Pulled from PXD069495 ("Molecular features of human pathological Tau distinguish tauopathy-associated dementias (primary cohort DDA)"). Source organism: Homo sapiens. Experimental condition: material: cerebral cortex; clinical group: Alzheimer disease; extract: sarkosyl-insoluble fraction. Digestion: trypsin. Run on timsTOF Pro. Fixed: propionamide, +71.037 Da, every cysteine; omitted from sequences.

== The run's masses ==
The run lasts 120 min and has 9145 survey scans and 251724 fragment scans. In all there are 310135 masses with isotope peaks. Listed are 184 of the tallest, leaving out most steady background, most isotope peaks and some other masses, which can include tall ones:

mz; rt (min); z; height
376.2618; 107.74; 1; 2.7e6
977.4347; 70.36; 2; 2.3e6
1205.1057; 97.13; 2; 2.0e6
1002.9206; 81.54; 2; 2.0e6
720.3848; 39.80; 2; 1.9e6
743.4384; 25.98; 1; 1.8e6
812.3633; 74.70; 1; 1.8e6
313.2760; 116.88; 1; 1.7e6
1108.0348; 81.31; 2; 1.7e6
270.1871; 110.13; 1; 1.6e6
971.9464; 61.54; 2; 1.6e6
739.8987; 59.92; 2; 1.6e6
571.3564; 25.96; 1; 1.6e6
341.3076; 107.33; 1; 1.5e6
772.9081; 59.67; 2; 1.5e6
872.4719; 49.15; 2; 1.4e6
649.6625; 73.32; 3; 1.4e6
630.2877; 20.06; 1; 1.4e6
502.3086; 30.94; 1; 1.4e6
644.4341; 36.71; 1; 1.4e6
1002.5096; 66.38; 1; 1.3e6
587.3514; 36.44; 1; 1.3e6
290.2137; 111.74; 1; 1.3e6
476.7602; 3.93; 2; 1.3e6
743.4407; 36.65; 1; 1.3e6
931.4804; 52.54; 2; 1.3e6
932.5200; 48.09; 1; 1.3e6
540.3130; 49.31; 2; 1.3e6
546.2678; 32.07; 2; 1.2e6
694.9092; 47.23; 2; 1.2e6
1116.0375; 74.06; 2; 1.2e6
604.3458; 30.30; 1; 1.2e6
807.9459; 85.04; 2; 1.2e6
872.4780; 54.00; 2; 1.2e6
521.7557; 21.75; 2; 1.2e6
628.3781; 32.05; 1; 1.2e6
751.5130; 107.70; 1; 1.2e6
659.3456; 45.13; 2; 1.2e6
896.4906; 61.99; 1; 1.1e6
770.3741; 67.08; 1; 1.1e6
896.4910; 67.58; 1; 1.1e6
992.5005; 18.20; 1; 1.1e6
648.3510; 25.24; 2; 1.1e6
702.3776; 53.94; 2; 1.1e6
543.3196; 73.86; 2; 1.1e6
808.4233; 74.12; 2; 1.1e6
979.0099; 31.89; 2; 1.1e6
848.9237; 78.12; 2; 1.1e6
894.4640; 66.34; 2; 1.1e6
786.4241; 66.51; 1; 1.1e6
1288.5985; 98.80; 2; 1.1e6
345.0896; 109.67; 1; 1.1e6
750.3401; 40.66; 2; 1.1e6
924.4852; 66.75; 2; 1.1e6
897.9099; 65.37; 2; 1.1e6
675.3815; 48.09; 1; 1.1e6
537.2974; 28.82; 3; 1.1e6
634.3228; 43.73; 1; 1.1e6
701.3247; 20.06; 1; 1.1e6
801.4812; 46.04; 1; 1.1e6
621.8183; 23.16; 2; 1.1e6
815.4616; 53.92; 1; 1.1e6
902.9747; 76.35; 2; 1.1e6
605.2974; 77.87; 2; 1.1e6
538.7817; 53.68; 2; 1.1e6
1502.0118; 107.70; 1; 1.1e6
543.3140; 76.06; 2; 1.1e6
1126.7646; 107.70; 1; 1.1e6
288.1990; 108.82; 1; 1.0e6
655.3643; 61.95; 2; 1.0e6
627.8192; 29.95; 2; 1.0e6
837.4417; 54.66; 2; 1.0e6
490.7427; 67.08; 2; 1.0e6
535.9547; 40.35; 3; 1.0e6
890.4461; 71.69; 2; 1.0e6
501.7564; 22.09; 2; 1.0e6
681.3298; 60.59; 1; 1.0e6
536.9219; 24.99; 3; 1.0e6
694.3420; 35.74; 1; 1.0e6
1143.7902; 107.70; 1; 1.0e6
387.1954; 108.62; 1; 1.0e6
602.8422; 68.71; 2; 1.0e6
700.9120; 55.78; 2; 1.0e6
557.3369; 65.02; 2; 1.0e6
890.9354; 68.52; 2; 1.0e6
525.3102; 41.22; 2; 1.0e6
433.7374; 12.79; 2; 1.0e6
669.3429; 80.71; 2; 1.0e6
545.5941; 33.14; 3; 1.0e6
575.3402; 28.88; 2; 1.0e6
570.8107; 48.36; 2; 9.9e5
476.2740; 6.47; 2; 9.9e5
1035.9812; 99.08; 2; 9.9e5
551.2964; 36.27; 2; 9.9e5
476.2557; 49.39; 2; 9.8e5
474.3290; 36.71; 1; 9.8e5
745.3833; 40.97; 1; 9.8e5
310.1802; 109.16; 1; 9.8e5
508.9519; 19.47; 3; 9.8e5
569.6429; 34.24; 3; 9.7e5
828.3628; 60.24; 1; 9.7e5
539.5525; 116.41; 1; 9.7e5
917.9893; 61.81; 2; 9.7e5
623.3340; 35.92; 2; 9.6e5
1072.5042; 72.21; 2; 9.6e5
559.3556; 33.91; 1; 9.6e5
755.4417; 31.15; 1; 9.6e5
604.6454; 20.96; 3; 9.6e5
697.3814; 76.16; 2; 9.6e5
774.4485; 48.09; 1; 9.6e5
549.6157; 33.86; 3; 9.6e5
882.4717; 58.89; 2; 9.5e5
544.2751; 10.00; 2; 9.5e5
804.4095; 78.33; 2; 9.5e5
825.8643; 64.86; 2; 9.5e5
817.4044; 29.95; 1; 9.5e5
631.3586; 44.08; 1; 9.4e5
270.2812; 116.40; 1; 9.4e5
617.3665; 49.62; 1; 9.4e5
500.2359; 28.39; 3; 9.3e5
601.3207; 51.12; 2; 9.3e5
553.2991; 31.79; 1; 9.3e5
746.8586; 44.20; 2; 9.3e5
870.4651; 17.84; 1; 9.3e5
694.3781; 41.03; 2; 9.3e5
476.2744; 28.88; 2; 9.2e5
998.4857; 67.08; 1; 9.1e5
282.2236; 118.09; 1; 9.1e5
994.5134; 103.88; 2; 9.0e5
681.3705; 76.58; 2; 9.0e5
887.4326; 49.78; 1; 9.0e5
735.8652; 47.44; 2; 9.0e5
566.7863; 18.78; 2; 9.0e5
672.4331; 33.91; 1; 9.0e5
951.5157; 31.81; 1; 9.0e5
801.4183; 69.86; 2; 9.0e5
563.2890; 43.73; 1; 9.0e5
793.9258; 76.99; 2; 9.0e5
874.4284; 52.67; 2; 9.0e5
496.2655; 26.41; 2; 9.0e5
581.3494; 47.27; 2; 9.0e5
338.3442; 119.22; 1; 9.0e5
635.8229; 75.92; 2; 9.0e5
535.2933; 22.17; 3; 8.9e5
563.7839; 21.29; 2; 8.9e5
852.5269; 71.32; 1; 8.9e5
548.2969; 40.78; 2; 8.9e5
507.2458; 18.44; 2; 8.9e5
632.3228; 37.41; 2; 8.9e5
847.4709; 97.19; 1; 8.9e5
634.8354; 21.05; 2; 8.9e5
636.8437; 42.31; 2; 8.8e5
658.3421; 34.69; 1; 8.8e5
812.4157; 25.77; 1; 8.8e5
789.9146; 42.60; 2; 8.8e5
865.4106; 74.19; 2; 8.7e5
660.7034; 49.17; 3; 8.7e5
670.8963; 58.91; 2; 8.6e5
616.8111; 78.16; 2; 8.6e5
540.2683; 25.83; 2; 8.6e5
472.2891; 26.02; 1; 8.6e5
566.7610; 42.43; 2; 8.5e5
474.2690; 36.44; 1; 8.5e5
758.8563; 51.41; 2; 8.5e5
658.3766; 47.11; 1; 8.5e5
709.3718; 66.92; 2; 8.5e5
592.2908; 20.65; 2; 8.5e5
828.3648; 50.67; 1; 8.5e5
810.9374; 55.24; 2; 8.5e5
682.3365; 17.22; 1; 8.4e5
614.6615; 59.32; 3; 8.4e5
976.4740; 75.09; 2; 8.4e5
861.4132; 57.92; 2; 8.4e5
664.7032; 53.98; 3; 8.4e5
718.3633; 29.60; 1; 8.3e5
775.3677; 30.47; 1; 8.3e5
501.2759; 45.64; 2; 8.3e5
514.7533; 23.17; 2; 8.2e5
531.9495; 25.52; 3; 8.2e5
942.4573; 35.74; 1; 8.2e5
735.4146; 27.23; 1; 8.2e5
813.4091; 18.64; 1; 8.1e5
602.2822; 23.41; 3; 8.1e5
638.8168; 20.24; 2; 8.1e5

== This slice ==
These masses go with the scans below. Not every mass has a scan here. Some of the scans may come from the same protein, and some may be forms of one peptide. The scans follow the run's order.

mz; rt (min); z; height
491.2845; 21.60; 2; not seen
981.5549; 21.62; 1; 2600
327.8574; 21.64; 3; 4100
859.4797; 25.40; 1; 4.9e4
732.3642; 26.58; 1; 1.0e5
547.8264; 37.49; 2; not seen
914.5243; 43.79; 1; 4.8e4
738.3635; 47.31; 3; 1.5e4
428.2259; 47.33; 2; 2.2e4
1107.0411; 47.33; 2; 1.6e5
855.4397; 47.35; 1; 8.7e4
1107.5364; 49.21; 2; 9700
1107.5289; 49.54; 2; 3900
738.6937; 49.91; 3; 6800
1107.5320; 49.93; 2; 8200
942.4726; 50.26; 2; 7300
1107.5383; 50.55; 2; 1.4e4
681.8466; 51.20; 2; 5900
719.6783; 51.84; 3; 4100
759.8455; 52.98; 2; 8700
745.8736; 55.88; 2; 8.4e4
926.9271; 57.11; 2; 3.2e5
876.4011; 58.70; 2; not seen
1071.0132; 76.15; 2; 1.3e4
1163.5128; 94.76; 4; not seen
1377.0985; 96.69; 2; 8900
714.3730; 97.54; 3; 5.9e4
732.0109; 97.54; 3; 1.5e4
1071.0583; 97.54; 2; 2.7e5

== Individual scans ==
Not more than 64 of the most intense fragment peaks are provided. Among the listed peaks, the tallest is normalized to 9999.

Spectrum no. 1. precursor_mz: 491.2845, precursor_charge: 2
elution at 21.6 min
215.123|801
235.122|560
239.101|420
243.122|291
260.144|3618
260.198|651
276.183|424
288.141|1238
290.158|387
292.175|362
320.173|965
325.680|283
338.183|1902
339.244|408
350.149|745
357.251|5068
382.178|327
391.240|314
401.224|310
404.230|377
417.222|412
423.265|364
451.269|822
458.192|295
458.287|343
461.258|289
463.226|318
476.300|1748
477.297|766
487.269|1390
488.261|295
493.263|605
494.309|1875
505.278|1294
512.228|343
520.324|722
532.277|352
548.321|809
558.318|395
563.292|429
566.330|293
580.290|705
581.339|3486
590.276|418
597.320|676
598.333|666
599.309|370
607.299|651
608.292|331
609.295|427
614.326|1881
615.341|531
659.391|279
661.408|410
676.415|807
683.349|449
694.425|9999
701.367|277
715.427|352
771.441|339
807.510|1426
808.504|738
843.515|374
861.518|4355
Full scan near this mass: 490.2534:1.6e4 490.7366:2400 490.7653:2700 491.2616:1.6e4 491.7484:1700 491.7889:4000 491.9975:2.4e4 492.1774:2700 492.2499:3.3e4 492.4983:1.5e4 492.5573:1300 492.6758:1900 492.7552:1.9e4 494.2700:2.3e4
Interpreted peaks: 260.198 is y2, 357.251 is y3, 494.309 is y4, 581.339 is y5, 694.425 is y6, 807.510 is y7, 288.141 is b2, 401.224 is b3, 488.261 is b4, 476.300 is y4-H2O, 676.415 is y6-H2O, 607.299 is b5-H2O, 260.144 is a2, 235.122 is internal-HP, 320.173 is internal-LSH-H2O, 338.183 is internal-LSH, 451.269 is internal-ILSH
Interpretation: CILSHPIK
Reliability: 0.99
Competing matches: none found
From: Rab GDP dissociation inhibitor alpha (GDI1, P31150) (or a close relative)

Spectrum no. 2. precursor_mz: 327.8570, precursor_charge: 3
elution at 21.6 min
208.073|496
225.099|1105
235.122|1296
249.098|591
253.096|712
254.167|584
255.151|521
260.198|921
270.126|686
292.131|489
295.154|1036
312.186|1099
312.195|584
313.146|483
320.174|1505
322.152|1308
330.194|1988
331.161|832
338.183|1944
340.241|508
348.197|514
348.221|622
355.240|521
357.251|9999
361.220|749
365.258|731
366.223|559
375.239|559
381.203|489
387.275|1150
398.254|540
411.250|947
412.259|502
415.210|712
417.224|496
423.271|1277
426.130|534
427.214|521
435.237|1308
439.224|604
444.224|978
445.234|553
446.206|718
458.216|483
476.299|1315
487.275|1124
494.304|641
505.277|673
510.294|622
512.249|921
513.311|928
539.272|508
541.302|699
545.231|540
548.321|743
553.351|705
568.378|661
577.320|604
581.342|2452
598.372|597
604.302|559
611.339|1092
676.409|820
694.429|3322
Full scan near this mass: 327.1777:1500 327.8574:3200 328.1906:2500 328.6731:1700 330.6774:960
The same neutral mass as scan 1, in a different charge state and at about the same time. The peaks in common include that scan's y2, y3, y5 and y6.
Interpreted peaks: 260.198 is y2, 357.251 is y3, 581.342 is y5, 694.429 is y6, 476.299 is y4-H2O, 270.126 is b2-H2O, 320.174 is internal-LSH-H2O, 322.152 is internal-SHP, 338.183 is internal-LSH, 435.237 is internal-LSHP
Interpretation: CILSHPIK
Reliability: 0.99
Competing matches: none found
From: Rab GDP dissociation inhibitor alpha (GDI1, P31150) (or a close relative)

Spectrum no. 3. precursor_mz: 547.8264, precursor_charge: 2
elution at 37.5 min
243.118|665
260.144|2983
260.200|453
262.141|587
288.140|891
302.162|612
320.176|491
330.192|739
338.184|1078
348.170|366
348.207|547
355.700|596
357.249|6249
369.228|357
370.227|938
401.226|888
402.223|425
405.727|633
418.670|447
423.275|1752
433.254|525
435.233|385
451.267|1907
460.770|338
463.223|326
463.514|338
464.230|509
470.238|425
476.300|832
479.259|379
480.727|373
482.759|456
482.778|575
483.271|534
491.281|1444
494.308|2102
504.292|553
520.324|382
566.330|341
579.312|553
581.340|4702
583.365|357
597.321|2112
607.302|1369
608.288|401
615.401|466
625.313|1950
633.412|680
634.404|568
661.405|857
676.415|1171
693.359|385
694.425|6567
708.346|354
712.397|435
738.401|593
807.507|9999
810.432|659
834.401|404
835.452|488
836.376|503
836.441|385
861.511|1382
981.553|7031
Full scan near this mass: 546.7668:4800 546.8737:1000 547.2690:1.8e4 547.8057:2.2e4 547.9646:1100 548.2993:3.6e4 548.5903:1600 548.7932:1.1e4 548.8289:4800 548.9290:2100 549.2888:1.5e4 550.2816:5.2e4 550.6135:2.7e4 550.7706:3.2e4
Compared with scan 1, this peptide measures about 113.08 Da heavier. Recurring here: scan 1's y2, y3, y4, y5, y6 and y7. Moved by the same mass: that scan's b2 to 401.226 (b3 here).
Interpreted peaks: 260.200 is y2, 357.249 is y3, 494.308 is y4, 581.340 is y5, 694.425 is y6, 807.507 is y7, 981.553 is y8, 491.281 is y8²⁺, 288.140 is b2, 401.226 is b3, 738.401 is b6, 835.452 is b7, 476.300 is y4-H2O, 676.415 is y6-H2O, 260.144 is a2, 338.184 is internal-LSH, 435.233 is internal-LSHP, 451.267 is internal-ILSH
Interpretation: ICILSHPIK
Reliability: 0.99
Competing matches: none found
From: Rab GDP dissociation inhibitor alpha (GDI1, P31150) (or a close relative)

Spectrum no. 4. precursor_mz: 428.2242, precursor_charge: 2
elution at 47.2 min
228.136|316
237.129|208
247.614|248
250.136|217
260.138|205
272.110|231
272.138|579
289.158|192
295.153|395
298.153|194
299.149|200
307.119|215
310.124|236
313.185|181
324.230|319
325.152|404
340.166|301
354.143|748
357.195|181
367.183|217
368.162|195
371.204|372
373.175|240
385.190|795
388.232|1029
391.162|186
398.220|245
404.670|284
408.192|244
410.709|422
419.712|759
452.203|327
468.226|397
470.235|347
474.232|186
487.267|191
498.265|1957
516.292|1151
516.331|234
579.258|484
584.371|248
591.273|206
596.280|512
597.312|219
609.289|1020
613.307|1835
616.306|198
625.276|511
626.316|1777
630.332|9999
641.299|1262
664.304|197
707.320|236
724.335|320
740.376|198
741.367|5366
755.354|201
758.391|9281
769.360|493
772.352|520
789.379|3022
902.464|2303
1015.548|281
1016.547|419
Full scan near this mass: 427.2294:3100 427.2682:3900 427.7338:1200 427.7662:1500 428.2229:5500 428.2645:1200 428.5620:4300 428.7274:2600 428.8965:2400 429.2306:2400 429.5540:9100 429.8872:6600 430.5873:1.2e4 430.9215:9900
Interpreted peaks: 289.158 is y2, 388.232 is y3, 516.292 is y4, 630.332 is y5, 758.391 is y6, 340.166 is b3, 468.226 is b4, 272.138 is y2-NH3, 371.204 is y3-NH3, 250.136 is y4-NH3²⁺, 613.307 is y5-NH3, 741.367 is y6-NH3, 664.304 is b6-NH3, 419.712 is parent-NH3²⁺, 228.136 is internal-QV, 470.235 is internal-QNQV
Interpretation: PQNQVNR
Reliability: 0.99
Competing matches: none found
From: Rab GDP dissociation inhibitor alpha (GDI1, P31150) (or a close relative)

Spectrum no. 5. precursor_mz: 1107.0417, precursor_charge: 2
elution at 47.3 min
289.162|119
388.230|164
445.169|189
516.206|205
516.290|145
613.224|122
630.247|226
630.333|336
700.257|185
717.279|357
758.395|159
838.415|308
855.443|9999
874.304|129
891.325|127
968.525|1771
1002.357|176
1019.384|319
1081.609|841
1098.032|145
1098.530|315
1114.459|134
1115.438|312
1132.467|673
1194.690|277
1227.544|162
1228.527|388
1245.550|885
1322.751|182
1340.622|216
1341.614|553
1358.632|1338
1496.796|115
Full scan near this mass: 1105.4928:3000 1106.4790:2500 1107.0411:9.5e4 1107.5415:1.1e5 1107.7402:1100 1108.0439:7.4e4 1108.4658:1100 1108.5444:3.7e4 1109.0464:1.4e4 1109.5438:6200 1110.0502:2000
Relative to scan 4, this peptide measures about 1357.63 Da heavier. The two peak together, so the shorter may have broken off the longer in the ion source. Shared peaks include that scan's y2, y3, y4, y5 and y6.
Interpreted peaks: 289.162 is y2, 388.230 is y3, 516.290 is y4, 630.333 is y5, 758.395 is y6, 855.443 is y7, 968.525 is y8, 1081.609 is y9, 1194.690 is y10, 1322.751 is y11, 1496.796 is y12, 445.169 is b4, 516.206 is b5, 630.247 is b6, 717.279 is b7, 891.325 is b8, 1019.384 is b9, 1132.467 is b10, 1245.550 is b11, 1358.632 is b12, 838.415 is y7-NH3, 613.224 is b6-NH3, 700.257 is b7-NH3, 874.304 is b8-NH3, 1002.357 is b9-NH3, 1114.459 is b10-H2O, 1115.438 is b10-NH3, 1227.544 is b11-H2O, 1228.527 is b11-NH3, 1340.622 is b12-H2O, 1341.614 is b12-NH3, 1098.032 is parent-H2O²⁺, 1098.530 is parent-NH3²⁺
Interpretation: NTNDANSCQIIIPQNQVNR
Reliability: 0.99
Competing matches: none found
From: Rab GDP dissociation inhibitor alpha (GDI1, P31150) (or a close relative)

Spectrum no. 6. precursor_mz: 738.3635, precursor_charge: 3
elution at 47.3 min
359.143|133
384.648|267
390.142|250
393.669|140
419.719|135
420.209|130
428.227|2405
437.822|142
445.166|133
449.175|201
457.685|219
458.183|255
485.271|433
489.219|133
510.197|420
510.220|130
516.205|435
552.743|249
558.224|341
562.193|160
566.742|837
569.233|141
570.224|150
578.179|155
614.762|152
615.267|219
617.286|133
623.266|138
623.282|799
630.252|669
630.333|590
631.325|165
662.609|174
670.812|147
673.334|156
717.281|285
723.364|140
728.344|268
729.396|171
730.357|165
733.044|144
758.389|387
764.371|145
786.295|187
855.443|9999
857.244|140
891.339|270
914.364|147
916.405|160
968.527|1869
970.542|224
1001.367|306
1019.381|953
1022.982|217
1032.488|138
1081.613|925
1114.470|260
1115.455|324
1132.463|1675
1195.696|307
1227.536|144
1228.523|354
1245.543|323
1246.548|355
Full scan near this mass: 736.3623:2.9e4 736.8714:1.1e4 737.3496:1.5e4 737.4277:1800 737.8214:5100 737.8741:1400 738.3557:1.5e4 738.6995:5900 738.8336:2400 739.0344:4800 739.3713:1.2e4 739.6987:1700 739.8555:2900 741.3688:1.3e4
The same neutral mass as scan 5, at another charge and at about the same time. Recurring here: scan 5's b9, b10, b11, y5, y6, y7, y8 and y9.
Interpreted peaks: 630.333 is y5, 758.389 is y6, 855.443 is y7, 428.227 is y7²⁺, 968.527 is y8, 1081.613 is y9, 445.166 is b4, 516.205 is b5, 630.252 is b6, 717.281 is b7, 891.339 is b8, 1019.381 is b9, 1132.463 is b10, 1245.543 is b11, 419.719 is y7-NH3²⁺, 1001.367 is b9-H2O, 1114.470 is b10-H2O, 1115.455 is b10-NH3, 1227.536 is b11-H2O, 1228.523 is b11-NH3, 390.142 is internal-SCQ, 1246.548 is b11 13C
Interpretation: NTNDANSCQIIIPQNQVNR
Reliability: 0.99
Competing matches: none found
From: Rab GDP dissociation inhibitor alpha (GDI1, P31150) (or a close relative)

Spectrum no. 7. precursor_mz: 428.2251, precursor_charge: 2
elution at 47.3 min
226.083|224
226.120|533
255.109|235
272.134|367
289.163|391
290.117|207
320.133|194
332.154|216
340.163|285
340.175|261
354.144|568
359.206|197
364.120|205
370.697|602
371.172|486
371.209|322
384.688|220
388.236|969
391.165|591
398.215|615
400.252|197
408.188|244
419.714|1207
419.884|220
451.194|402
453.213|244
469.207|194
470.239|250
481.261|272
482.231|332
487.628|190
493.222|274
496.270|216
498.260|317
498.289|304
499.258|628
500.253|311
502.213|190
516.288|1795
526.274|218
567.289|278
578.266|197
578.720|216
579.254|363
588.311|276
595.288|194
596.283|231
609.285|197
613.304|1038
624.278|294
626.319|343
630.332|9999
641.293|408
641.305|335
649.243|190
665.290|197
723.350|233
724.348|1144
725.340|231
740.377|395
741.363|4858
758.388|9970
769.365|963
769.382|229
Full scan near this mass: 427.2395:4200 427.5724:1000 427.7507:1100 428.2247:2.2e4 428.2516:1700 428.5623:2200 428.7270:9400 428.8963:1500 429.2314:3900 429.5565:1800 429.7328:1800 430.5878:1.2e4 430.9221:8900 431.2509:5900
Same precursor as scan 4 and at about the same time. The peaks in common include that scan's b3, y2, y3, y4, y5 and y6.
Interpreted peaks: 289.163 is y2, 388.236 is y3, 516.288 is y4, 630.332 is y5, 758.388 is y6, 226.120 is b2, 340.163 is b3, 567.289 is b5, 272.134 is y2-NH3, 371.209 is y3-NH3, 499.258 is y4-NH3, 613.304 is y5-NH3, 741.363 is y6-NH3, 451.194 is b4-NH3, 419.714 is parent-NH3²⁺, 470.239 is internal-QNQV
Interpretation: PQNQVNR
Reliability: 0.99
Competing matches: none found
From: Rab GDP dissociation inhibitor alpha (GDI1, P31150) (or a close relative)

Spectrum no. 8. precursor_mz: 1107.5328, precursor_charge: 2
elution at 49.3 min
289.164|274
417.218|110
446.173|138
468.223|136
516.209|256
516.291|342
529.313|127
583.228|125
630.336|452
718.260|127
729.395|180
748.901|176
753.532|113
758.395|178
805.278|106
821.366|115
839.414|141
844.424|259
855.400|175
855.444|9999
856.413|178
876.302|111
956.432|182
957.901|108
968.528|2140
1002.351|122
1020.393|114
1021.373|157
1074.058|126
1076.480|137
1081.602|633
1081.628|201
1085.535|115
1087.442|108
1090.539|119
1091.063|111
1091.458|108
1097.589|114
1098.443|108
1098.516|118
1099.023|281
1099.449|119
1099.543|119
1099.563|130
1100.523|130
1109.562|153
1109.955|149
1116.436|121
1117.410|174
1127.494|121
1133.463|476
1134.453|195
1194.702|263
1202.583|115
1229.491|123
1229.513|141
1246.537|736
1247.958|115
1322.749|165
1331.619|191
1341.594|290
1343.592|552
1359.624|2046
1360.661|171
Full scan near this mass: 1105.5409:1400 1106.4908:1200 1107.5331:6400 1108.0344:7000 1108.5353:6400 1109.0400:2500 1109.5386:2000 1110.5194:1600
Relative to scan 5, this peptide measures about 0.98 Da heavier. The peaks in common include that scan's y4, y5, y6, y7, y8, y9, y10 and y11. Moved by the same mass: scan 5's b7 to 718.260, b10 to 1133.463, b11 to 1246.537, b12 to 1359.624.
Interpreted peaks: 289.164 is y2, 516.291 is y4, 630.336 is y5, 758.395 is y6, 855.444 is y7, 968.528 is y8, 1081.602 is y9, 1194.702 is y10, 1322.749 is y11, 748.901 is y12²⁺, 516.209 is b5, 718.260 is b7, 1133.463 is b10, 1246.537 is b11, 1359.624 is b12, 1002.351 is b9-H2O, 1116.436 is b10-NH3, 1229.513 is b11-NH3, 1341.594 is b12-H2O, 1098.516 is parent-H2O²⁺, 1099.023 is parent-NH3²⁺, 468.223 is internal-PQNQ
Interpretation: NTNDAN(+0.98)SCQIIIPQNQVNR
Reliability: 0.65
Competing matches: N(+0.98)TNDANSCQIIIPQNQVNR, 0.20; NTN(+0.98)DANSCQIIIPQNQVNR, 0.05
Positional isomers that this scan does not fully resolve.
From: Rab GDP dissociation inhibitor alpha (GDI1, P31150) (or a close relative)

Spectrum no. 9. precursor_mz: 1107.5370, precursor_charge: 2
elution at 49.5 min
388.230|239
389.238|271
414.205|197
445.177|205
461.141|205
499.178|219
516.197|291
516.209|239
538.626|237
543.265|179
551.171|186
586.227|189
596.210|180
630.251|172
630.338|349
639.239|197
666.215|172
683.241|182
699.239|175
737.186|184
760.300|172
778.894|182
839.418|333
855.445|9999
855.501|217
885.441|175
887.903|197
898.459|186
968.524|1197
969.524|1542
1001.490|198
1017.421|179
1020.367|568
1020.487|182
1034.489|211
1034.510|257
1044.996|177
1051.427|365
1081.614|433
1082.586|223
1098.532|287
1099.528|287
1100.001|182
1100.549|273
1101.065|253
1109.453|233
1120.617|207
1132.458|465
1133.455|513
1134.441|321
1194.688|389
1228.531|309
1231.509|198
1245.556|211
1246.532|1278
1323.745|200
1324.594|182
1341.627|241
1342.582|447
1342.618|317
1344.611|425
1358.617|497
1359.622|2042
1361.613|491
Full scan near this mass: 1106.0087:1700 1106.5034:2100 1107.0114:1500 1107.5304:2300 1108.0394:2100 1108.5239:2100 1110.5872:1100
Compared with scan 5, this peptide measures about 0.99 Da heavier. The peaks in common include scan 5's b5, b6, y3, y5, y7, y8, y9 and y10. Shifted by that mass: scan 5's b9 to 1020.367, b10 to 1133.455, b11 to 1246.532, b12 to 1359.622, y11 to 1323.745.
Interpreted peaks: 388.230 is y3, 630.338 is y5, 855.445 is y7, 968.524 is y8, 1081.614 is y9, 1194.688 is y10, 1323.745 is y11, 885.441 is y15²⁺, 516.209 is b5, 630.251 is b6, 1020.367 is b9, 1133.455 is b10, 1246.532 is b11, 1359.622 is b12, 499.178 is b5-NH3, 1228.531 is b11-H2O, 1341.627 is b12-H2O, 1342.582 is b12-NH3, 1098.532 is parent-H2O²⁺
Interpretation: NTNDANSCQ(+0.98)IIIPQNQVNR
Reliability: 0.95
Competing matches: none found
From: Rab GDP dissociation inhibitor alpha (GDI1, P31150) (or a close relative)

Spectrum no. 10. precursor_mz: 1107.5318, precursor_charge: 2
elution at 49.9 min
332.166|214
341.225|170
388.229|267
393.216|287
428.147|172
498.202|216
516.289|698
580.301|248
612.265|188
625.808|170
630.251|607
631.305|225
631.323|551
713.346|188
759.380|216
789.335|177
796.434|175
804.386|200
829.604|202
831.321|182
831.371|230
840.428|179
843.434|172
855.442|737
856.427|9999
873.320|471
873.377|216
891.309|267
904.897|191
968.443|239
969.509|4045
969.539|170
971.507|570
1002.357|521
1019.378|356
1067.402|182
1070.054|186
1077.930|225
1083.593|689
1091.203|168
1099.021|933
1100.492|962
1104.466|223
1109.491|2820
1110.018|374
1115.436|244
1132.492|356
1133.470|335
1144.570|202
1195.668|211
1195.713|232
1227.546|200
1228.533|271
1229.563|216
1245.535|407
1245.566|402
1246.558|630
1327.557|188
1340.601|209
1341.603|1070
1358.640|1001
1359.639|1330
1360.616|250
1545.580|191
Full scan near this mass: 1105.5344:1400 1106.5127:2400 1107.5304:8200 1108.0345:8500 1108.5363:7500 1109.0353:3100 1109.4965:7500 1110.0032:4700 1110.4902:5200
Relative to scan 5, this peptide measures about 0.98 Da heavier. Shared peaks include that scan's b6, b8, b9, b11, b12, y3 and y4. Shifted by that mass: scan 5's y5 to 631.323, y6 to 759.380, y7 to 856.427, y8 to 969.509, y10 to 1195.668.
Interpreted peaks: 388.229 is y3, 516.289 is y4, 631.323 is y5, 759.380 is y6, 856.427 is y7, 969.509 is y8, 1195.668 is y10, 630.251 is b6, 891.309 is b8, 1019.378 is b9, 1245.566 is b11, 1358.640 is b12, 428.147 is b4-NH3, 498.202 is b5-H2O, 873.320 is b8-H2O, 1002.357 is b9-NH3, 1115.436 is b10-NH3, 1227.546 is b11-H2O, 1228.533 is b11-NH3, 1340.601 is b12-H2O, 1341.603 is b12-NH3, 1099.021 is parent-NH3²⁺, 1359.639 is b12 13C
Interpretation: NTNDANSCQIIIPQN(+0.98)QVNR
Reliability: 0.95
Competing matches: none found
From: Rab GDP dissociation inhibitor alpha (GDI1, P31150) (or a close relative)

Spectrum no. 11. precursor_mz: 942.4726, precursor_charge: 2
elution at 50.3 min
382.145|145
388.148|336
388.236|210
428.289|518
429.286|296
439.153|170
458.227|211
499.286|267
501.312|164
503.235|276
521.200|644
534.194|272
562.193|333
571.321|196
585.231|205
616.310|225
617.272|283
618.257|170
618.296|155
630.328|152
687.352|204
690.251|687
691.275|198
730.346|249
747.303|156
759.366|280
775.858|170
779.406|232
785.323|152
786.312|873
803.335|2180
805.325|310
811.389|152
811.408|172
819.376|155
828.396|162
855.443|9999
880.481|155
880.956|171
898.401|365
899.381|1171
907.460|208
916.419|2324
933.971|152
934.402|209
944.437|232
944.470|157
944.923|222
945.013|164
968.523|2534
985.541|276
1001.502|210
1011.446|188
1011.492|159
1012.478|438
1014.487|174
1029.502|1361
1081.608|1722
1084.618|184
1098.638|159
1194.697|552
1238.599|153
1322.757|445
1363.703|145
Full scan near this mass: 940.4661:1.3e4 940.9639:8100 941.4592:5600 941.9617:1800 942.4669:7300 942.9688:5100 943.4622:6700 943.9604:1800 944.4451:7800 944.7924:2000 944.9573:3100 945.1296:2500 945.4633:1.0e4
Compared with scan 6, the neutral mass is about 329.14 Da lighter. Recurring here: that scan's y5, y7, y8 and y9. Shifted by that mass: that scan's b7 to 388.148 (b4 here), b8 to 562.193 (b5 here), b9 to 690.251 (b6 here), b10 to 803.335 (b7 here), b11 to 916.419 (b8 here).
Interpreted peaks: 630.328 is y5, 855.443 is y7, 968.523 is y8, 1081.608 is y9, 1194.697 is y10, 1322.757 is y11, 388.148 is b4, 562.193 is b5, 690.251 is b6, 803.335 is b7, 916.419 is b8, 1029.502 is b9, 785.323 is b7-H2O, 786.312 is b7-NH3, 898.401 is b8-H2O, 1011.492 is b9-H2O, 1012.478 is b9-NH3, 534.194 is a5, 1001.502 is a9
Interpretation: DANSCQIIIPQNQVNR
Reliability: 0.99
Competing matches: none found
From: Rab GDP dissociation inhibitor alpha (GDI1, P31150) (or a close relative)

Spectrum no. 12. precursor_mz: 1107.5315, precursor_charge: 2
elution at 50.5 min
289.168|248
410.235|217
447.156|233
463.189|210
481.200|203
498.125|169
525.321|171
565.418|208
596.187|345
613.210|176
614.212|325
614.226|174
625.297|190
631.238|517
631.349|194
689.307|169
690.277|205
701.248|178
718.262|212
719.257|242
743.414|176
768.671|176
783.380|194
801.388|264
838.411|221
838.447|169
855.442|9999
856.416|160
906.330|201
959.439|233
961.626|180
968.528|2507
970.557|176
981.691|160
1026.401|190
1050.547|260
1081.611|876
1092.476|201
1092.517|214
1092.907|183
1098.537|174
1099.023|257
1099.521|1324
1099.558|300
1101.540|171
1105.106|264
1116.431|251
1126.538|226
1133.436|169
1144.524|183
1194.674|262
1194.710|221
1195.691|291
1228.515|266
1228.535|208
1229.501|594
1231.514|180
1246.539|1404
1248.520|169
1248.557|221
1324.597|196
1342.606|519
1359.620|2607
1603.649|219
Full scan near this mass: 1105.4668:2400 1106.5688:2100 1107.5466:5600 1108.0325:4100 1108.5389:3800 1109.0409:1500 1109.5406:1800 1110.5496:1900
Interpreted peaks: 855.442 is y7, 968.528 is y8, 1081.611 is y9, 1194.710 is y10, 631.238 is b6, 718.262 is b7, 1246.539 is b11, 1359.620 is b12, 838.411 is y7-NH3, 614.212 is b6-NH3, 701.248 is b7-NH3, 1116.431 is b10-NH3, 1228.535 is b11-H2O, 1229.501 is b11-NH3, 1342.606 is b12-NH3, 1098.537 is parent-H2O²⁺, 1099.023 is parent-NH3²⁺
Interpretation: NTN(+0.98)DANSCQIIIPQNQVNR
Reliability: 0.40
Competing matches: NTNDAN(+0.98)SCQIIIPQNQVNR, 0.30; N(+0.98)TNDANSCQIIIPQNQVNR, 0.20
Positional isomers that this scan does not fully resolve.
From: Rab GDP dissociation inhibitor alpha (GDI1, P31150) (or a close relative)

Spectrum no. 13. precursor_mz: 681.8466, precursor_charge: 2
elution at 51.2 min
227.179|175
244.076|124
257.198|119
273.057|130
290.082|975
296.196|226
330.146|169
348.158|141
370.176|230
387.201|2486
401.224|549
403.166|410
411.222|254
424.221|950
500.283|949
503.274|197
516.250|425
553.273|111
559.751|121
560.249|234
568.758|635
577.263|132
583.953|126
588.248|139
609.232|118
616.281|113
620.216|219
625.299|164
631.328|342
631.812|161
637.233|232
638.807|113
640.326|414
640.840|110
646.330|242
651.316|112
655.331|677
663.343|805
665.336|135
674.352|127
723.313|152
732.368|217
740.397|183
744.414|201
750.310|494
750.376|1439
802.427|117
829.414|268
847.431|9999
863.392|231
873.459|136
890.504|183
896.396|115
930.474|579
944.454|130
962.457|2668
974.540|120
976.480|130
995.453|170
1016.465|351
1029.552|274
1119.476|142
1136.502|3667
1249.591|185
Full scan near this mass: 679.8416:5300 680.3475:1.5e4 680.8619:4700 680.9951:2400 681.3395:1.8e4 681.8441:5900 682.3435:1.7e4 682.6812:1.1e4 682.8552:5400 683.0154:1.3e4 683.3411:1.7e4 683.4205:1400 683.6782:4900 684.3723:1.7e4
Interpreted peaks: 387.201 is y3, 500.283 is y4, 663.343 is y5, 750.376 is y6, 847.431 is y7, 424.221 is y7²⁺, 962.457 is y8, 1136.502 is y9, 568.758 is y9²⁺, 1249.591 is y10, 625.299 is y10²⁺, 227.179 is b2, 401.224 is b3, 516.250 is b4, 863.392 is b7, 976.480 is b8, 370.176 is y3-NH3, 646.330 is y5-NH3, 732.368 is y6-H2O, 829.414 is y7-H2O, 944.454 is y8-H2O, 1119.476 is y9-NH3, 559.751 is y9-H2O²⁺, 560.249 is y9-NH3²⁺, 616.281 is y10-H2O²⁺, 290.082 is internal-CD, 330.146 is internal-PSY-H2O, 348.158 is internal-PSY, 403.166 is internal-ICD
Interpretation: LICDPSYIPDR
Reliability: 0.99
Competing matches: none found
From: Rab GDP dissociation inhibitor alpha (GDI1, P31150)

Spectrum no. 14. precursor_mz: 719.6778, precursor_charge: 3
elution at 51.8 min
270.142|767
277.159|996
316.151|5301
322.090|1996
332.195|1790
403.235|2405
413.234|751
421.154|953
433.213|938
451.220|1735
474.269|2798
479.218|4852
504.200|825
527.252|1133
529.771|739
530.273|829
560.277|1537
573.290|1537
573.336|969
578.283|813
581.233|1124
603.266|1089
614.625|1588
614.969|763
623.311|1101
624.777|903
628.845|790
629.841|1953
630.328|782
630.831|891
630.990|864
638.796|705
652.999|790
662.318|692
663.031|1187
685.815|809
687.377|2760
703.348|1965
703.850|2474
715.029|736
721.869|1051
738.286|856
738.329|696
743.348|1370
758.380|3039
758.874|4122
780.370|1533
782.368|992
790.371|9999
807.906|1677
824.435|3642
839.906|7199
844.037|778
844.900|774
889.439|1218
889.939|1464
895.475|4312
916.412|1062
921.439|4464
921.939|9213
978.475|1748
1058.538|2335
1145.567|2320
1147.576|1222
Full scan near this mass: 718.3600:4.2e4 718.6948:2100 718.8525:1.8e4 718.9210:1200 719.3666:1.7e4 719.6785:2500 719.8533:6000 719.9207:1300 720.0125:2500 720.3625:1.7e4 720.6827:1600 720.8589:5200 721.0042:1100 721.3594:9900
Interpreted peaks: 332.195 is y3, 403.235 is y4, 474.269 is y5, 573.336 is y6, 687.377 is y7, 824.435 is y8, 895.475 is y9, 1058.538 is y10, 529.771 is y10²⁺, 1145.567 is y11, 573.290 is y11²⁺, 629.841 is y12²⁺, 703.348 is y13²⁺, 790.371 is y14²⁺, 839.906 is y15²⁺, 921.439 is y16²⁺, 614.625 is y16³⁺, 316.151 is b3, 479.218 is b4, 578.283 is b5, 807.906 is y15-CH4SO²⁺, 889.439 is y16-CH4SO²⁺, 560.277 is b5-H2O, 451.220 is a4, 322.090 is internal-CM(+15.99), 530.273 is y10²⁺ 13C, 703.850 is y13²⁺ 13C, 889.939 is y16-CH4SO²⁺ 13C, 921.939 is y16²⁺ 13C
Interpretation: SDIYVCM(+15.99)ISYAHNVAAQGK
Reliability: 0.99
Competing matches: none found
From: Rab GDP dissociation inhibitor alpha (GDI1, P31150)

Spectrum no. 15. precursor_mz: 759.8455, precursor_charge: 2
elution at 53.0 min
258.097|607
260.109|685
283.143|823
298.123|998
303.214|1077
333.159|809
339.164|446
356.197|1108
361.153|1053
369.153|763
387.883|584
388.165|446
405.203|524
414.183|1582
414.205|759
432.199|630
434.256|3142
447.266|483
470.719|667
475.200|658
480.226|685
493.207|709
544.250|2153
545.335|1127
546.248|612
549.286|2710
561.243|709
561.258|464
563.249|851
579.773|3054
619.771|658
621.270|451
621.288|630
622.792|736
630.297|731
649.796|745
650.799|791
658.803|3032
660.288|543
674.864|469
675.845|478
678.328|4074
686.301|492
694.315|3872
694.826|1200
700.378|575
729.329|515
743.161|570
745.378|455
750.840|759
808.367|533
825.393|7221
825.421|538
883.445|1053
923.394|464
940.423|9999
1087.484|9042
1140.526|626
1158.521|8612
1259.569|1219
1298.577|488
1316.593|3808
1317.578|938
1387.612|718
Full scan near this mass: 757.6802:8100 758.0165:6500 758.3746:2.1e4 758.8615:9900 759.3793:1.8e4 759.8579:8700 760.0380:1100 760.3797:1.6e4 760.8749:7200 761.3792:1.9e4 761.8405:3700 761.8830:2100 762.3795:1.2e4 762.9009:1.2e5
Interpreted peaks: 303.214 is y2, 434.256 is y3, 549.286 is y4, 678.328 is y5, 825.393 is y6, 940.423 is y7, 470.719 is y7²⁺, 1087.484 is y8, 544.250 is y8²⁺, 1158.521 is y9, 579.773 is y9²⁺, 1259.569 is y10, 630.297 is y10²⁺, 1316.593 is y11, 658.803 is y11²⁺, 1387.612 is y12, 694.315 is y12²⁺, 260.109 is b3, 361.153 is b4, 432.199 is b5, 808.367 is y6-NH3, 923.394 is y7-NH3, 1140.526 is y9-H2O, 621.288 is y10-H2O²⁺, 1298.577 is y11-H2O, 649.796 is y11-H2O²⁺, 414.183 is b5-H2O, 561.243 is b6-H2O, 333.159 is a4, 750.840 is parent-H2O²⁺
Interpretation: MAGTAFDFEN(+0.98)MKR
Reliability: 0.99
Competing matches: none found
From: Rab GDP dissociation inhibitor alpha (GDI1, P31150)

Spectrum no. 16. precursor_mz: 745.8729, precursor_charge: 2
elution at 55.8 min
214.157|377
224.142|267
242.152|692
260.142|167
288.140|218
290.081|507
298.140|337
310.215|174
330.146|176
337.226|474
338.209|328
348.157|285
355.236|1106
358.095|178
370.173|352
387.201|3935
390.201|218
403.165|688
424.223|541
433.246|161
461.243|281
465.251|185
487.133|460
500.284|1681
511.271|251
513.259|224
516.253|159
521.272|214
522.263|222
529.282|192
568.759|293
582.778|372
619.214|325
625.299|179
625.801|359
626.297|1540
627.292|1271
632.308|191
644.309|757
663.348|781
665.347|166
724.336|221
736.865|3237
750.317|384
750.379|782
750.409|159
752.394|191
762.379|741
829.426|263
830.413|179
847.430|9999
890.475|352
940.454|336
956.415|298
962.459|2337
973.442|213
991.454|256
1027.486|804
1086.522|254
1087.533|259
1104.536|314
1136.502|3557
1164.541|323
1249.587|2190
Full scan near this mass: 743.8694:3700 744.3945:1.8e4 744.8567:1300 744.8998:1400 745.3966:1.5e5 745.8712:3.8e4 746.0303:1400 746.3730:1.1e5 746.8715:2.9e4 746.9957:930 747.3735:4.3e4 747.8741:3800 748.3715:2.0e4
Against scan 13, this peptide measures about 128.05 Da heavier. Recurring here: scan 13's y6, y7, y7²⁺, y8, y9, y9²⁺, y10 and y10²⁺. Shifted by that mass: scan 13's b2 to 355.236 (b3 here), b3 to 529.282 (b4 here), b4 to 644.309 (b5 here), b7 to 991.454 (b8 here), b8 to 1104.536 (b9 here).
Interpreted peaks: 387.201 is y3, 500.284 is y4, 663.348 is y5, 750.379 is y6, 847.430 is y7, 424.223 is y7²⁺, 962.459 is y8, 1136.502 is y9, 568.759 is y9²⁺, 1249.587 is y10, 625.299 is y10²⁺, 242.152 is b2, 355.236 is b3, 529.282 is b4, 644.309 is b5, 991.454 is b8, 1104.536 is b9, 370.173 is y3-NH3, 829.426 is y7-H2O, 830.413 is y7-NH3, 224.142 is b2-H2O, 337.226 is b3-H2O, 338.209 is b3-NH3, 511.271 is b4-H2O, 626.297 is b5-H2O, 627.292 is b5-NH3, 724.336 is b6-NH3, 973.442 is b8-H2O, 1086.522 is b9-H2O, 1087.533 is b9-NH3, 214.157 is a2, 736.865 is parent-H2O²⁺, 260.142 is internal-IC-CO, 288.140 is internal-IC, 290.081 is internal-CD, 330.146 is internal-PSY-H2O, 348.157 is internal-PSY, 403.165 is internal-ICD, 461.243 is internal-PSYI, 516.253 is internal-LICD
Interpretation: QLICDPSYIPDR
Reliability: 0.99
Competing matches: none found
From: Rab GDP dissociation inhibitor alpha (GDI1, P31150)

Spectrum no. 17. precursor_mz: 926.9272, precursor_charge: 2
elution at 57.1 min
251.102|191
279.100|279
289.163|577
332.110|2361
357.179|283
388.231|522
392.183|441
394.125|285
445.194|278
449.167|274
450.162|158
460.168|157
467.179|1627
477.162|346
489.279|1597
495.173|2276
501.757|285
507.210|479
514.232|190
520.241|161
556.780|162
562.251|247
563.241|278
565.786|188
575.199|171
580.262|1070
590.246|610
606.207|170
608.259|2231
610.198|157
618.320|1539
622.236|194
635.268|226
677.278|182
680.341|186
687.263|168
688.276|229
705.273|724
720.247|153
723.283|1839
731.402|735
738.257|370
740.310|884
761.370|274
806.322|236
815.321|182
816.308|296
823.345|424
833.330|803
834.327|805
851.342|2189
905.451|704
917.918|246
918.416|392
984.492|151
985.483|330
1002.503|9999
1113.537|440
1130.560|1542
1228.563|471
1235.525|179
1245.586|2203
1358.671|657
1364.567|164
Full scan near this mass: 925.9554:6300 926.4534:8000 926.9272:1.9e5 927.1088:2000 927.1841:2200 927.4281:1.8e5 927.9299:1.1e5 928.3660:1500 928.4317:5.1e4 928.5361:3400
Interpreted peaks: 289.163 is y2, 388.231 is y3, 489.279 is y4, 618.320 is y5, 731.402 is y6, 905.451 is y7, 1002.503 is y8, 501.757 is y8²⁺, 1130.560 is y9, 565.786 is y9²⁺, 1245.586 is y10, 1358.671 is y11, 761.370 is y12²⁺, 332.110 is b3, 495.173 is b4, 608.259 is b5, 723.283 is b6, 851.342 is b7, 1235.525 is b10, 1364.567 is b11, 984.492 is y8-H2O, 985.483 is y8-NH3, 1113.537 is y9-NH3, 556.780 is y9-H2O²⁺, 1228.563 is y10-NH3, 477.162 is b4-H2O, 590.246 is b5-H2O, 705.273 is b6-H2O, 833.330 is b7-H2O, 467.179 is a4, 580.262 is a5, 823.345 is a7, 917.918 is parent-H2O²⁺, 918.416 is parent-NH3²⁺, 251.102 is internal-DY-CO, 279.100 is internal-DY, 357.179 is internal-LDQ, 392.183 is internal-DYL, 394.125 is internal-DDY, 507.210 is internal-DDYL, 514.232 is internal-PCLE, 520.241 is internal-YLDQ, 834.327 is b7-H2O 13C
Interpretation: TDDYLDQPCLETVNR
Reliability: 0.99
Competing matches: none found
From: Rab GDP dissociation inhibitor alpha (GDI1, P31150)

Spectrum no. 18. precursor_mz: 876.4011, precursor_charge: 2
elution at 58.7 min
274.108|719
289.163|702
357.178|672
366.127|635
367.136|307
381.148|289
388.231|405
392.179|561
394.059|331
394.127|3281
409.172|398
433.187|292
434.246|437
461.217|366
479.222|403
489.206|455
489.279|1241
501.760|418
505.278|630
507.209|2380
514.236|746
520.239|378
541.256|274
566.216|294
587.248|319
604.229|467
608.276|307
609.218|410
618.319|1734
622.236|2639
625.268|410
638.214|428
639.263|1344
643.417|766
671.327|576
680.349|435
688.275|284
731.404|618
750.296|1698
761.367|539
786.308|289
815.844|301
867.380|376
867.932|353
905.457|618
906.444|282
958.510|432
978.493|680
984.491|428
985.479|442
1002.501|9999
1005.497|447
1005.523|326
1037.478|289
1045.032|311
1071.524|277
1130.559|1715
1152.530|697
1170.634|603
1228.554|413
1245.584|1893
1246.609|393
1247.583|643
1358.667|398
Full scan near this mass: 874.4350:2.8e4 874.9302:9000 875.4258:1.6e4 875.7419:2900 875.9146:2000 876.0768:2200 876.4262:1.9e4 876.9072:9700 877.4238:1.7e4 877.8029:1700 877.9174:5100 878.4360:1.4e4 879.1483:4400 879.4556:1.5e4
Relative to scan 17, this peptide measures about 101.05 Da lighter. The peaks in common include that scan's y6, y7, y8, y8²⁺, y9, y10, y11 and y12²⁺. Moved by the same mass: that scan's b4 to 394.127 (b3 here), b5 to 507.209 (b4 here), b6 to 622.236 (b5 here), b7 to 750.296 (b6 here).
Interpreted peaks: 289.163 is y2, 388.231 is y3, 489.279 is y4, 618.319 is y5, 731.404 is y6, 905.457 is y7, 1002.501 is y8, 501.760 is y8²⁺, 1130.559 is y9, 1245.584 is y10, 1358.667 is y11, 761.367 is y12²⁺, 394.127 is b3, 507.209 is b4, 622.236 is b5, 750.296 is b6, 984.491 is y8-H2O, 985.479 is y8-NH3, 1228.554 is y10-NH3, 671.327 is y11-NH3²⁺, 489.206 is b4-H2O, 604.229 is b5-H2O, 366.127 is a3, 867.380 is parent-H2O²⁺, 357.178 is internal-LDQ, 392.179 is internal-DYL, 514.236 is internal-PCLE, 520.239 is internal-YLDQ
Interpretation: DDYLDQPCLETVNR
Reliability: 0.99
Competing matches: none found
From: Rab GDP dissociation inhibitor alpha (GDI1, P31150)

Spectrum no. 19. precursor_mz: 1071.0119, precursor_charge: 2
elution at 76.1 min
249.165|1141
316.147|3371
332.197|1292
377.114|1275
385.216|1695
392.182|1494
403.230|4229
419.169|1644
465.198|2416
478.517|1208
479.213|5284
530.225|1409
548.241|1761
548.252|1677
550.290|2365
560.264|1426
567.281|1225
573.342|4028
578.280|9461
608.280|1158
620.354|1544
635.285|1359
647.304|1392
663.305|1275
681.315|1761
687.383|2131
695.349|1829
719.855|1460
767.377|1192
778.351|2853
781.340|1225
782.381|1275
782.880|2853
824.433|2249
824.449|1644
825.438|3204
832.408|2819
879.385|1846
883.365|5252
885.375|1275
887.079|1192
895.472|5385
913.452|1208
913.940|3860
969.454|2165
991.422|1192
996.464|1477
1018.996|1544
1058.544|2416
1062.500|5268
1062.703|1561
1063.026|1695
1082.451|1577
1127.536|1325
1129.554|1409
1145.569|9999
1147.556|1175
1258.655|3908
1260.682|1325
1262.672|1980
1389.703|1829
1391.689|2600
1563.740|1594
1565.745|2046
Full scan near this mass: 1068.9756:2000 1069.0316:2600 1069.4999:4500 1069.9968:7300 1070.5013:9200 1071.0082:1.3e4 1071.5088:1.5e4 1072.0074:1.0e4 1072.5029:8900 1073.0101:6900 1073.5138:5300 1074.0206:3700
Against scan 14, the neutral mass is about 16.00 Da lighter. The peaks in common include scan 14's y3, y4, y6, y7, y8, y9, y10 and y11. Shifted by that mass, divided by the ion's charge: scan 14's y13²⁺ to 695.349, y14²⁺ to 782.381, y16²⁺ to 913.452.
Interpreted peaks: 332.197 is y3, 403.230 is y4, 573.342 is y6, 687.383 is y7, 824.433 is y8, 895.472 is y9, 1058.544 is y10, 1145.569 is y11, 1258.655 is y12, 1389.703 is y13, 695.349 is y13²⁺, 1563.740 is y14, 782.381 is y14²⁺, 913.452 is y16²⁺, 316.147 is b3, 479.213 is b4, 578.280 is b5, 883.365 is b7, 996.464 is b8, 969.454 is b17²⁺, 1018.996 is y18-NH3²⁺, 560.264 is b5-H2O, 550.290 is a5, 1062.500 is parent-NH3²⁺, 392.182 is internal-DIY
Interpretation: SDIYVCMISYAHNVAAQGK
Reliability: 0.99
Competing matches: none found
From: Rab GDP dissociation inhibitor alpha (GDI1, P31150)

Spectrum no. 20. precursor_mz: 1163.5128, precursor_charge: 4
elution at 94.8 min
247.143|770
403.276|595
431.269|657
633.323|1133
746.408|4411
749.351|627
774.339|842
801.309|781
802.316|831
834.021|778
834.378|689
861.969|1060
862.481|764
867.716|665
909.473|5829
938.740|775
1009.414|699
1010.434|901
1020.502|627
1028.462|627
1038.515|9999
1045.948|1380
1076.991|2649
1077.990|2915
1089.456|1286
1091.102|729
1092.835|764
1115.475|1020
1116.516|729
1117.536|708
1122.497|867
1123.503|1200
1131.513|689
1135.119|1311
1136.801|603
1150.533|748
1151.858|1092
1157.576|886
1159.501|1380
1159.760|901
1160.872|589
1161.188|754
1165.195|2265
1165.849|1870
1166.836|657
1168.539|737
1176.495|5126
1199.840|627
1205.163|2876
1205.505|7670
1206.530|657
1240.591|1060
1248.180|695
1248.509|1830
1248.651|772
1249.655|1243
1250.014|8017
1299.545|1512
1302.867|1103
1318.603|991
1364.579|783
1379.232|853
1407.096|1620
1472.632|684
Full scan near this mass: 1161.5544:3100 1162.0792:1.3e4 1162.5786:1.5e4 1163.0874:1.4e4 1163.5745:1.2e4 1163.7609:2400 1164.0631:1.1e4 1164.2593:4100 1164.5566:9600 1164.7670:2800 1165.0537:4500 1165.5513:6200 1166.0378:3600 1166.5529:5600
Interpreted peaks: 1045.948 is y17²⁺, 1089.456 is y18²⁺, 1176.495 is y19²⁺, 1250.014 is y20²⁺, 1299.545 is y21²⁺, 1407.096 is y23²⁺, 1135.119 is y28³⁺, 1205.163 is y30³⁺, 1248.180 is y31³⁺, 247.143 is b2, 431.269 is b4, 633.323 is b6, 746.408 is b7, 909.473 is b8, 1038.515 is b9, 1248.651 is b11, 1123.503 is y9-H2O, 1020.502 is b9-H2O, 1205.505 is y30³⁺ 13C, 1248.509 is y31³⁺ 13C
Interpretation: FVAISDLYEPIDDGCESQVFCSCSYDATTHFETTCNDIK
Reliability: 0.90
Competing matches: none found
From: Rab GDP dissociation inhibitor alpha (GDI1, P31150)

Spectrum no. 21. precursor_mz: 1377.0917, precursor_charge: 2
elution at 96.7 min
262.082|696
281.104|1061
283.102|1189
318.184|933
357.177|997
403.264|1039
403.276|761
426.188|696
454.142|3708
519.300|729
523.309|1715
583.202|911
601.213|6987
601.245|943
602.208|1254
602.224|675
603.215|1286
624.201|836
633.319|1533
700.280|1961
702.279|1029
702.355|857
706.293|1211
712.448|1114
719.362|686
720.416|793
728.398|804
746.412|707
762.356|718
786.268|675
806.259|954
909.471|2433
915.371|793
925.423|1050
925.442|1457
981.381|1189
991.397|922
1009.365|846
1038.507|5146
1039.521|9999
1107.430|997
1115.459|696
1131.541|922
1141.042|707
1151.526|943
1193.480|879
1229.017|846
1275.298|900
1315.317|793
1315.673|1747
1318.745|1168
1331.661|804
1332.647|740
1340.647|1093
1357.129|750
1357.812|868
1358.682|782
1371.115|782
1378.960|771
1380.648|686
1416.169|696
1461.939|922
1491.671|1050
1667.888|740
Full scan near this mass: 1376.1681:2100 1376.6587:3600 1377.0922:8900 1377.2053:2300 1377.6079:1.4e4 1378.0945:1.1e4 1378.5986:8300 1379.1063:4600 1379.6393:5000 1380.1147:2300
Against scan 20, the neutral mass is about 1897.85 Da lighter. Shared peaks include scan 20's b6, b7, b8 and b9.
Interpreted peaks: 454.142 is y3, 601.213 is y4, 700.280 is y5, 915.371 is y7, 318.184 is b3, 633.319 is b6, 746.412 is b7, 909.471 is b8, 1038.507 is b9, 262.082 is y2-H2O, 583.202 is y4-H2O, 728.398 is b7-H2O
Interpretation: FVAISDLYEPIDDGCESQVFCSC
Reliability: 0.90
Competing matches: none found
From: Rab GDP dissociation inhibitor alpha (GDI1, P31150)

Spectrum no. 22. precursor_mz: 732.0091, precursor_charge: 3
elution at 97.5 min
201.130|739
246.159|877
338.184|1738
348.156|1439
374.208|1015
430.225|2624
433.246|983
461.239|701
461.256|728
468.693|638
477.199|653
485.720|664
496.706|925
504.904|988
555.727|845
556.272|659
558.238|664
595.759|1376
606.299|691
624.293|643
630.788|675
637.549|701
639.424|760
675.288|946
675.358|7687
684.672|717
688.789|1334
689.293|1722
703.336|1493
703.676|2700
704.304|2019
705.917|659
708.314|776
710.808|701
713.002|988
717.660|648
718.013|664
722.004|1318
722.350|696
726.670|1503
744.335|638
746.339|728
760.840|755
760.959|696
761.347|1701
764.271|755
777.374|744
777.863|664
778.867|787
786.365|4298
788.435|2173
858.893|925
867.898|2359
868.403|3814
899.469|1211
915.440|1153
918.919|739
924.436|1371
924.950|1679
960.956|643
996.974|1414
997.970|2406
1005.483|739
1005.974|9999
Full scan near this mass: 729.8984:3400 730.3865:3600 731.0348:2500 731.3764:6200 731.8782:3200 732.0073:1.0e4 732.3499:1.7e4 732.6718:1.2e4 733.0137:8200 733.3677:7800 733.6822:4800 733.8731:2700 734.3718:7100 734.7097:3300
Interpreted peaks: 246.159 is y2, 675.358 is y6, 338.184 is y6²⁺, 788.435 is y7, 1005.483 is y17²⁺, 348.156 is b3, 461.239 is b4, 624.293 is b5, 858.893 is y15-NH3²⁺, 915.440 is y16-NH3²⁺, 996.974 is y17-NH3²⁺, 606.299 is b5-H2O, 703.336 is b6-H2O, 433.246 is a4, 374.208 is internal-PYL
Interpretation: SPYLYPLYGLGELPQGFAR + an iron(III) ion in place of three protons (+52.911 Da) (site open)
Reliability: 0.40
Competing matches: none found
From: Rab GDP dissociation inhibitor alpha (GDI1, P31150) (or a close relative), if the peptide is right

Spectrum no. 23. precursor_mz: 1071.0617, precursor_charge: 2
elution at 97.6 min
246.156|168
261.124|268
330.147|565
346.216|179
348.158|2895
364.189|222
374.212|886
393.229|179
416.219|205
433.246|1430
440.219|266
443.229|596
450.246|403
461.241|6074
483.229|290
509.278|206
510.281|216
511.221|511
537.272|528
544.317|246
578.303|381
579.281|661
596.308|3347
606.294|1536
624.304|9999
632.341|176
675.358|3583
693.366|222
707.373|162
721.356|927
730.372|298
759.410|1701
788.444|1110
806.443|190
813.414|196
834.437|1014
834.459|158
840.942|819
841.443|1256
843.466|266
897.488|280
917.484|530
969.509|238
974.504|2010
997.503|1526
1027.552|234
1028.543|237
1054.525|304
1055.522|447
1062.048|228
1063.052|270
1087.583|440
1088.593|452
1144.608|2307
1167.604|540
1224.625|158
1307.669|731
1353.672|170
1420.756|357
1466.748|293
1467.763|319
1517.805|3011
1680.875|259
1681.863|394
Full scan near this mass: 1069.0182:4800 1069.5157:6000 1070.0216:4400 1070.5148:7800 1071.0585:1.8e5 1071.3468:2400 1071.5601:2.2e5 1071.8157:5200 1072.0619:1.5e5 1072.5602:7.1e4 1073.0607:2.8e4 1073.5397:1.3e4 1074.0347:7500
Interpreted peaks: 246.156 is y2, 393.229 is y3, 450.246 is y4, 578.303 is y5, 675.358 is y6, 788.444 is y7, 917.484 is y8, 974.504 is y9, 1087.583 is y10, 1144.608 is y11, 1307.669 is y12, 1420.756 is y13, 1517.805 is y14, 759.410 is y14²⁺, 1680.875 is y15, 840.942 is y15²⁺, 897.488 is y16²⁺, 1027.552 is y18²⁺, 348.158 is b3, 461.241 is b4, 624.304 is b5, 721.356 is b6, 834.437 is b7, 997.503 is b8, 1054.525 is b9, 1167.604 is b10, 1224.625 is b11, 1353.672 is b12, 1466.748 is b13, 330.147 is b3-H2O, 443.229 is b4-H2O, 606.294 is b5-H2O, 433.246 is a4, 596.308 is a5, 806.443 is a7, 969.509 is a8, 1062.048 is parent-H2O²⁺, 261.124 is internal-PY, 440.219 is internal-YLY, 537.272 is internal-PYLY, 544.317 is internal-PLYGL, 841.443 is y15²⁺ 13C, 1088.593 is y10 13C, 1467.763 is b13 13C
Interpretation: SPYLYPLYGLGELPQGFAR
Reliability: 0.99
Competing matches: none found
From: Rab GDP dissociation inhibitor alpha (GDI1, P31150) (or a close relative)

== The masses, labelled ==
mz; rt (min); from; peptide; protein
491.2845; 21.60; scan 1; CILSHPIK; GDI1 (or a close relative)
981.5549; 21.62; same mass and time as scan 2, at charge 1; CILSHPIK; GDI1 (or a close relative)
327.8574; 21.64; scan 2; CILSHPIK; GDI1 (or a close relative)
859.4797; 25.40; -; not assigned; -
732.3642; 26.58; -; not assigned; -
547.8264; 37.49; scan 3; ICILSHPIK; GDI1 (or a close relative)
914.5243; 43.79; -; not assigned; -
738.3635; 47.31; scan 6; NTNDANSCQIIIPQNQVNR; GDI1 (or a close relative)
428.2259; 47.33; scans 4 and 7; PQNQVNR; GDI1 (or a close relative)
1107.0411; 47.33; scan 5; NTNDANSCQIIIPQNQVNR; GDI1 (or a close relative)
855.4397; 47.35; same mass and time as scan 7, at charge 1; PQNQVNR; GDI1 (or a close relative)
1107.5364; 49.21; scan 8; NTNDAN(+0.98)SCQIIIPQNQVNR (site uncertain); GDI1 (or a close relative)
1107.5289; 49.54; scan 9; NTNDANSCQ(+0.98)IIIPQNQVNR; GDI1 (or a close relative)
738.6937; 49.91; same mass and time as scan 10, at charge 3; NTNDANSCQIIIPQN(+0.98)QVNR; GDI1 (or a close relative)
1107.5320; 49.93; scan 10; NTNDANSCQIIIPQN(+0.98)QVNR; GDI1 (or a close relative)
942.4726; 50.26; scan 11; DANSCQIIIPQNQVNR; GDI1 (or a close relative)
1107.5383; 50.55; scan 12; NTN(+0.98)DANSCQIIIPQNQVNR (site uncertain); GDI1 (or a close relative)
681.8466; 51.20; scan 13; LICDPSYIPDR; GDI1
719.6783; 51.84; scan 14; SDIYVCM(+15.99)ISYAHNVAAQGK; GDI1
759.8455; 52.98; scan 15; MAGTAFDFEN(+0.98)MKR; GDI1
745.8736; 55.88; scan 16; QLICDPSYIPDR; GDI1
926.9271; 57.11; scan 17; TDDYLDQPCLETVNR; GDI1
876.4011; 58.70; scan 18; DDYLDQPCLETVNR; GDI1
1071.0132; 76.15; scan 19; SDIYVCMISYAHNVAAQGK; GDI1
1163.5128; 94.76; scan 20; FVAISDLYEPIDDGCESQVFCSCSYDATTHFETTCNDIK; GDI1
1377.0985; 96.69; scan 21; FVAISDLYEPIDDGCESQVFCSC; GDI1
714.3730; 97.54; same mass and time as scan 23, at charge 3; SPYLYPLYGLGELPQGFAR; GDI1 (or a close relative)
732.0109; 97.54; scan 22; SPYLYPLYGLGELPQGFAR, carrying an iron(III) ion in place of three protons (+52.911 Da) at an undetermined site (only a guess); GDI1 (or a close relative), if the peptide is right
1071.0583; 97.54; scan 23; SPYLYPLYGLGELPQGFAR; GDI1 (or a close relative)

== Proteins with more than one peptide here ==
- Scans 1, 2, 3, 4, 5, 6, 7, 8, 9, 10, 11, 12, 13, 14, 15, 16, 17, 18, 19, 20, 21 and 23: 14 peptides of Rab GDP dissociation inhibitor alpha (GDI1, P31150). These scans cover residues 194-208, 222-240, 279-290, 301-328, 330-348, 380-418 and 424-436 of its 447 residues. 6 of the peptides could also come from a close relative. Scan 22 may belong here too.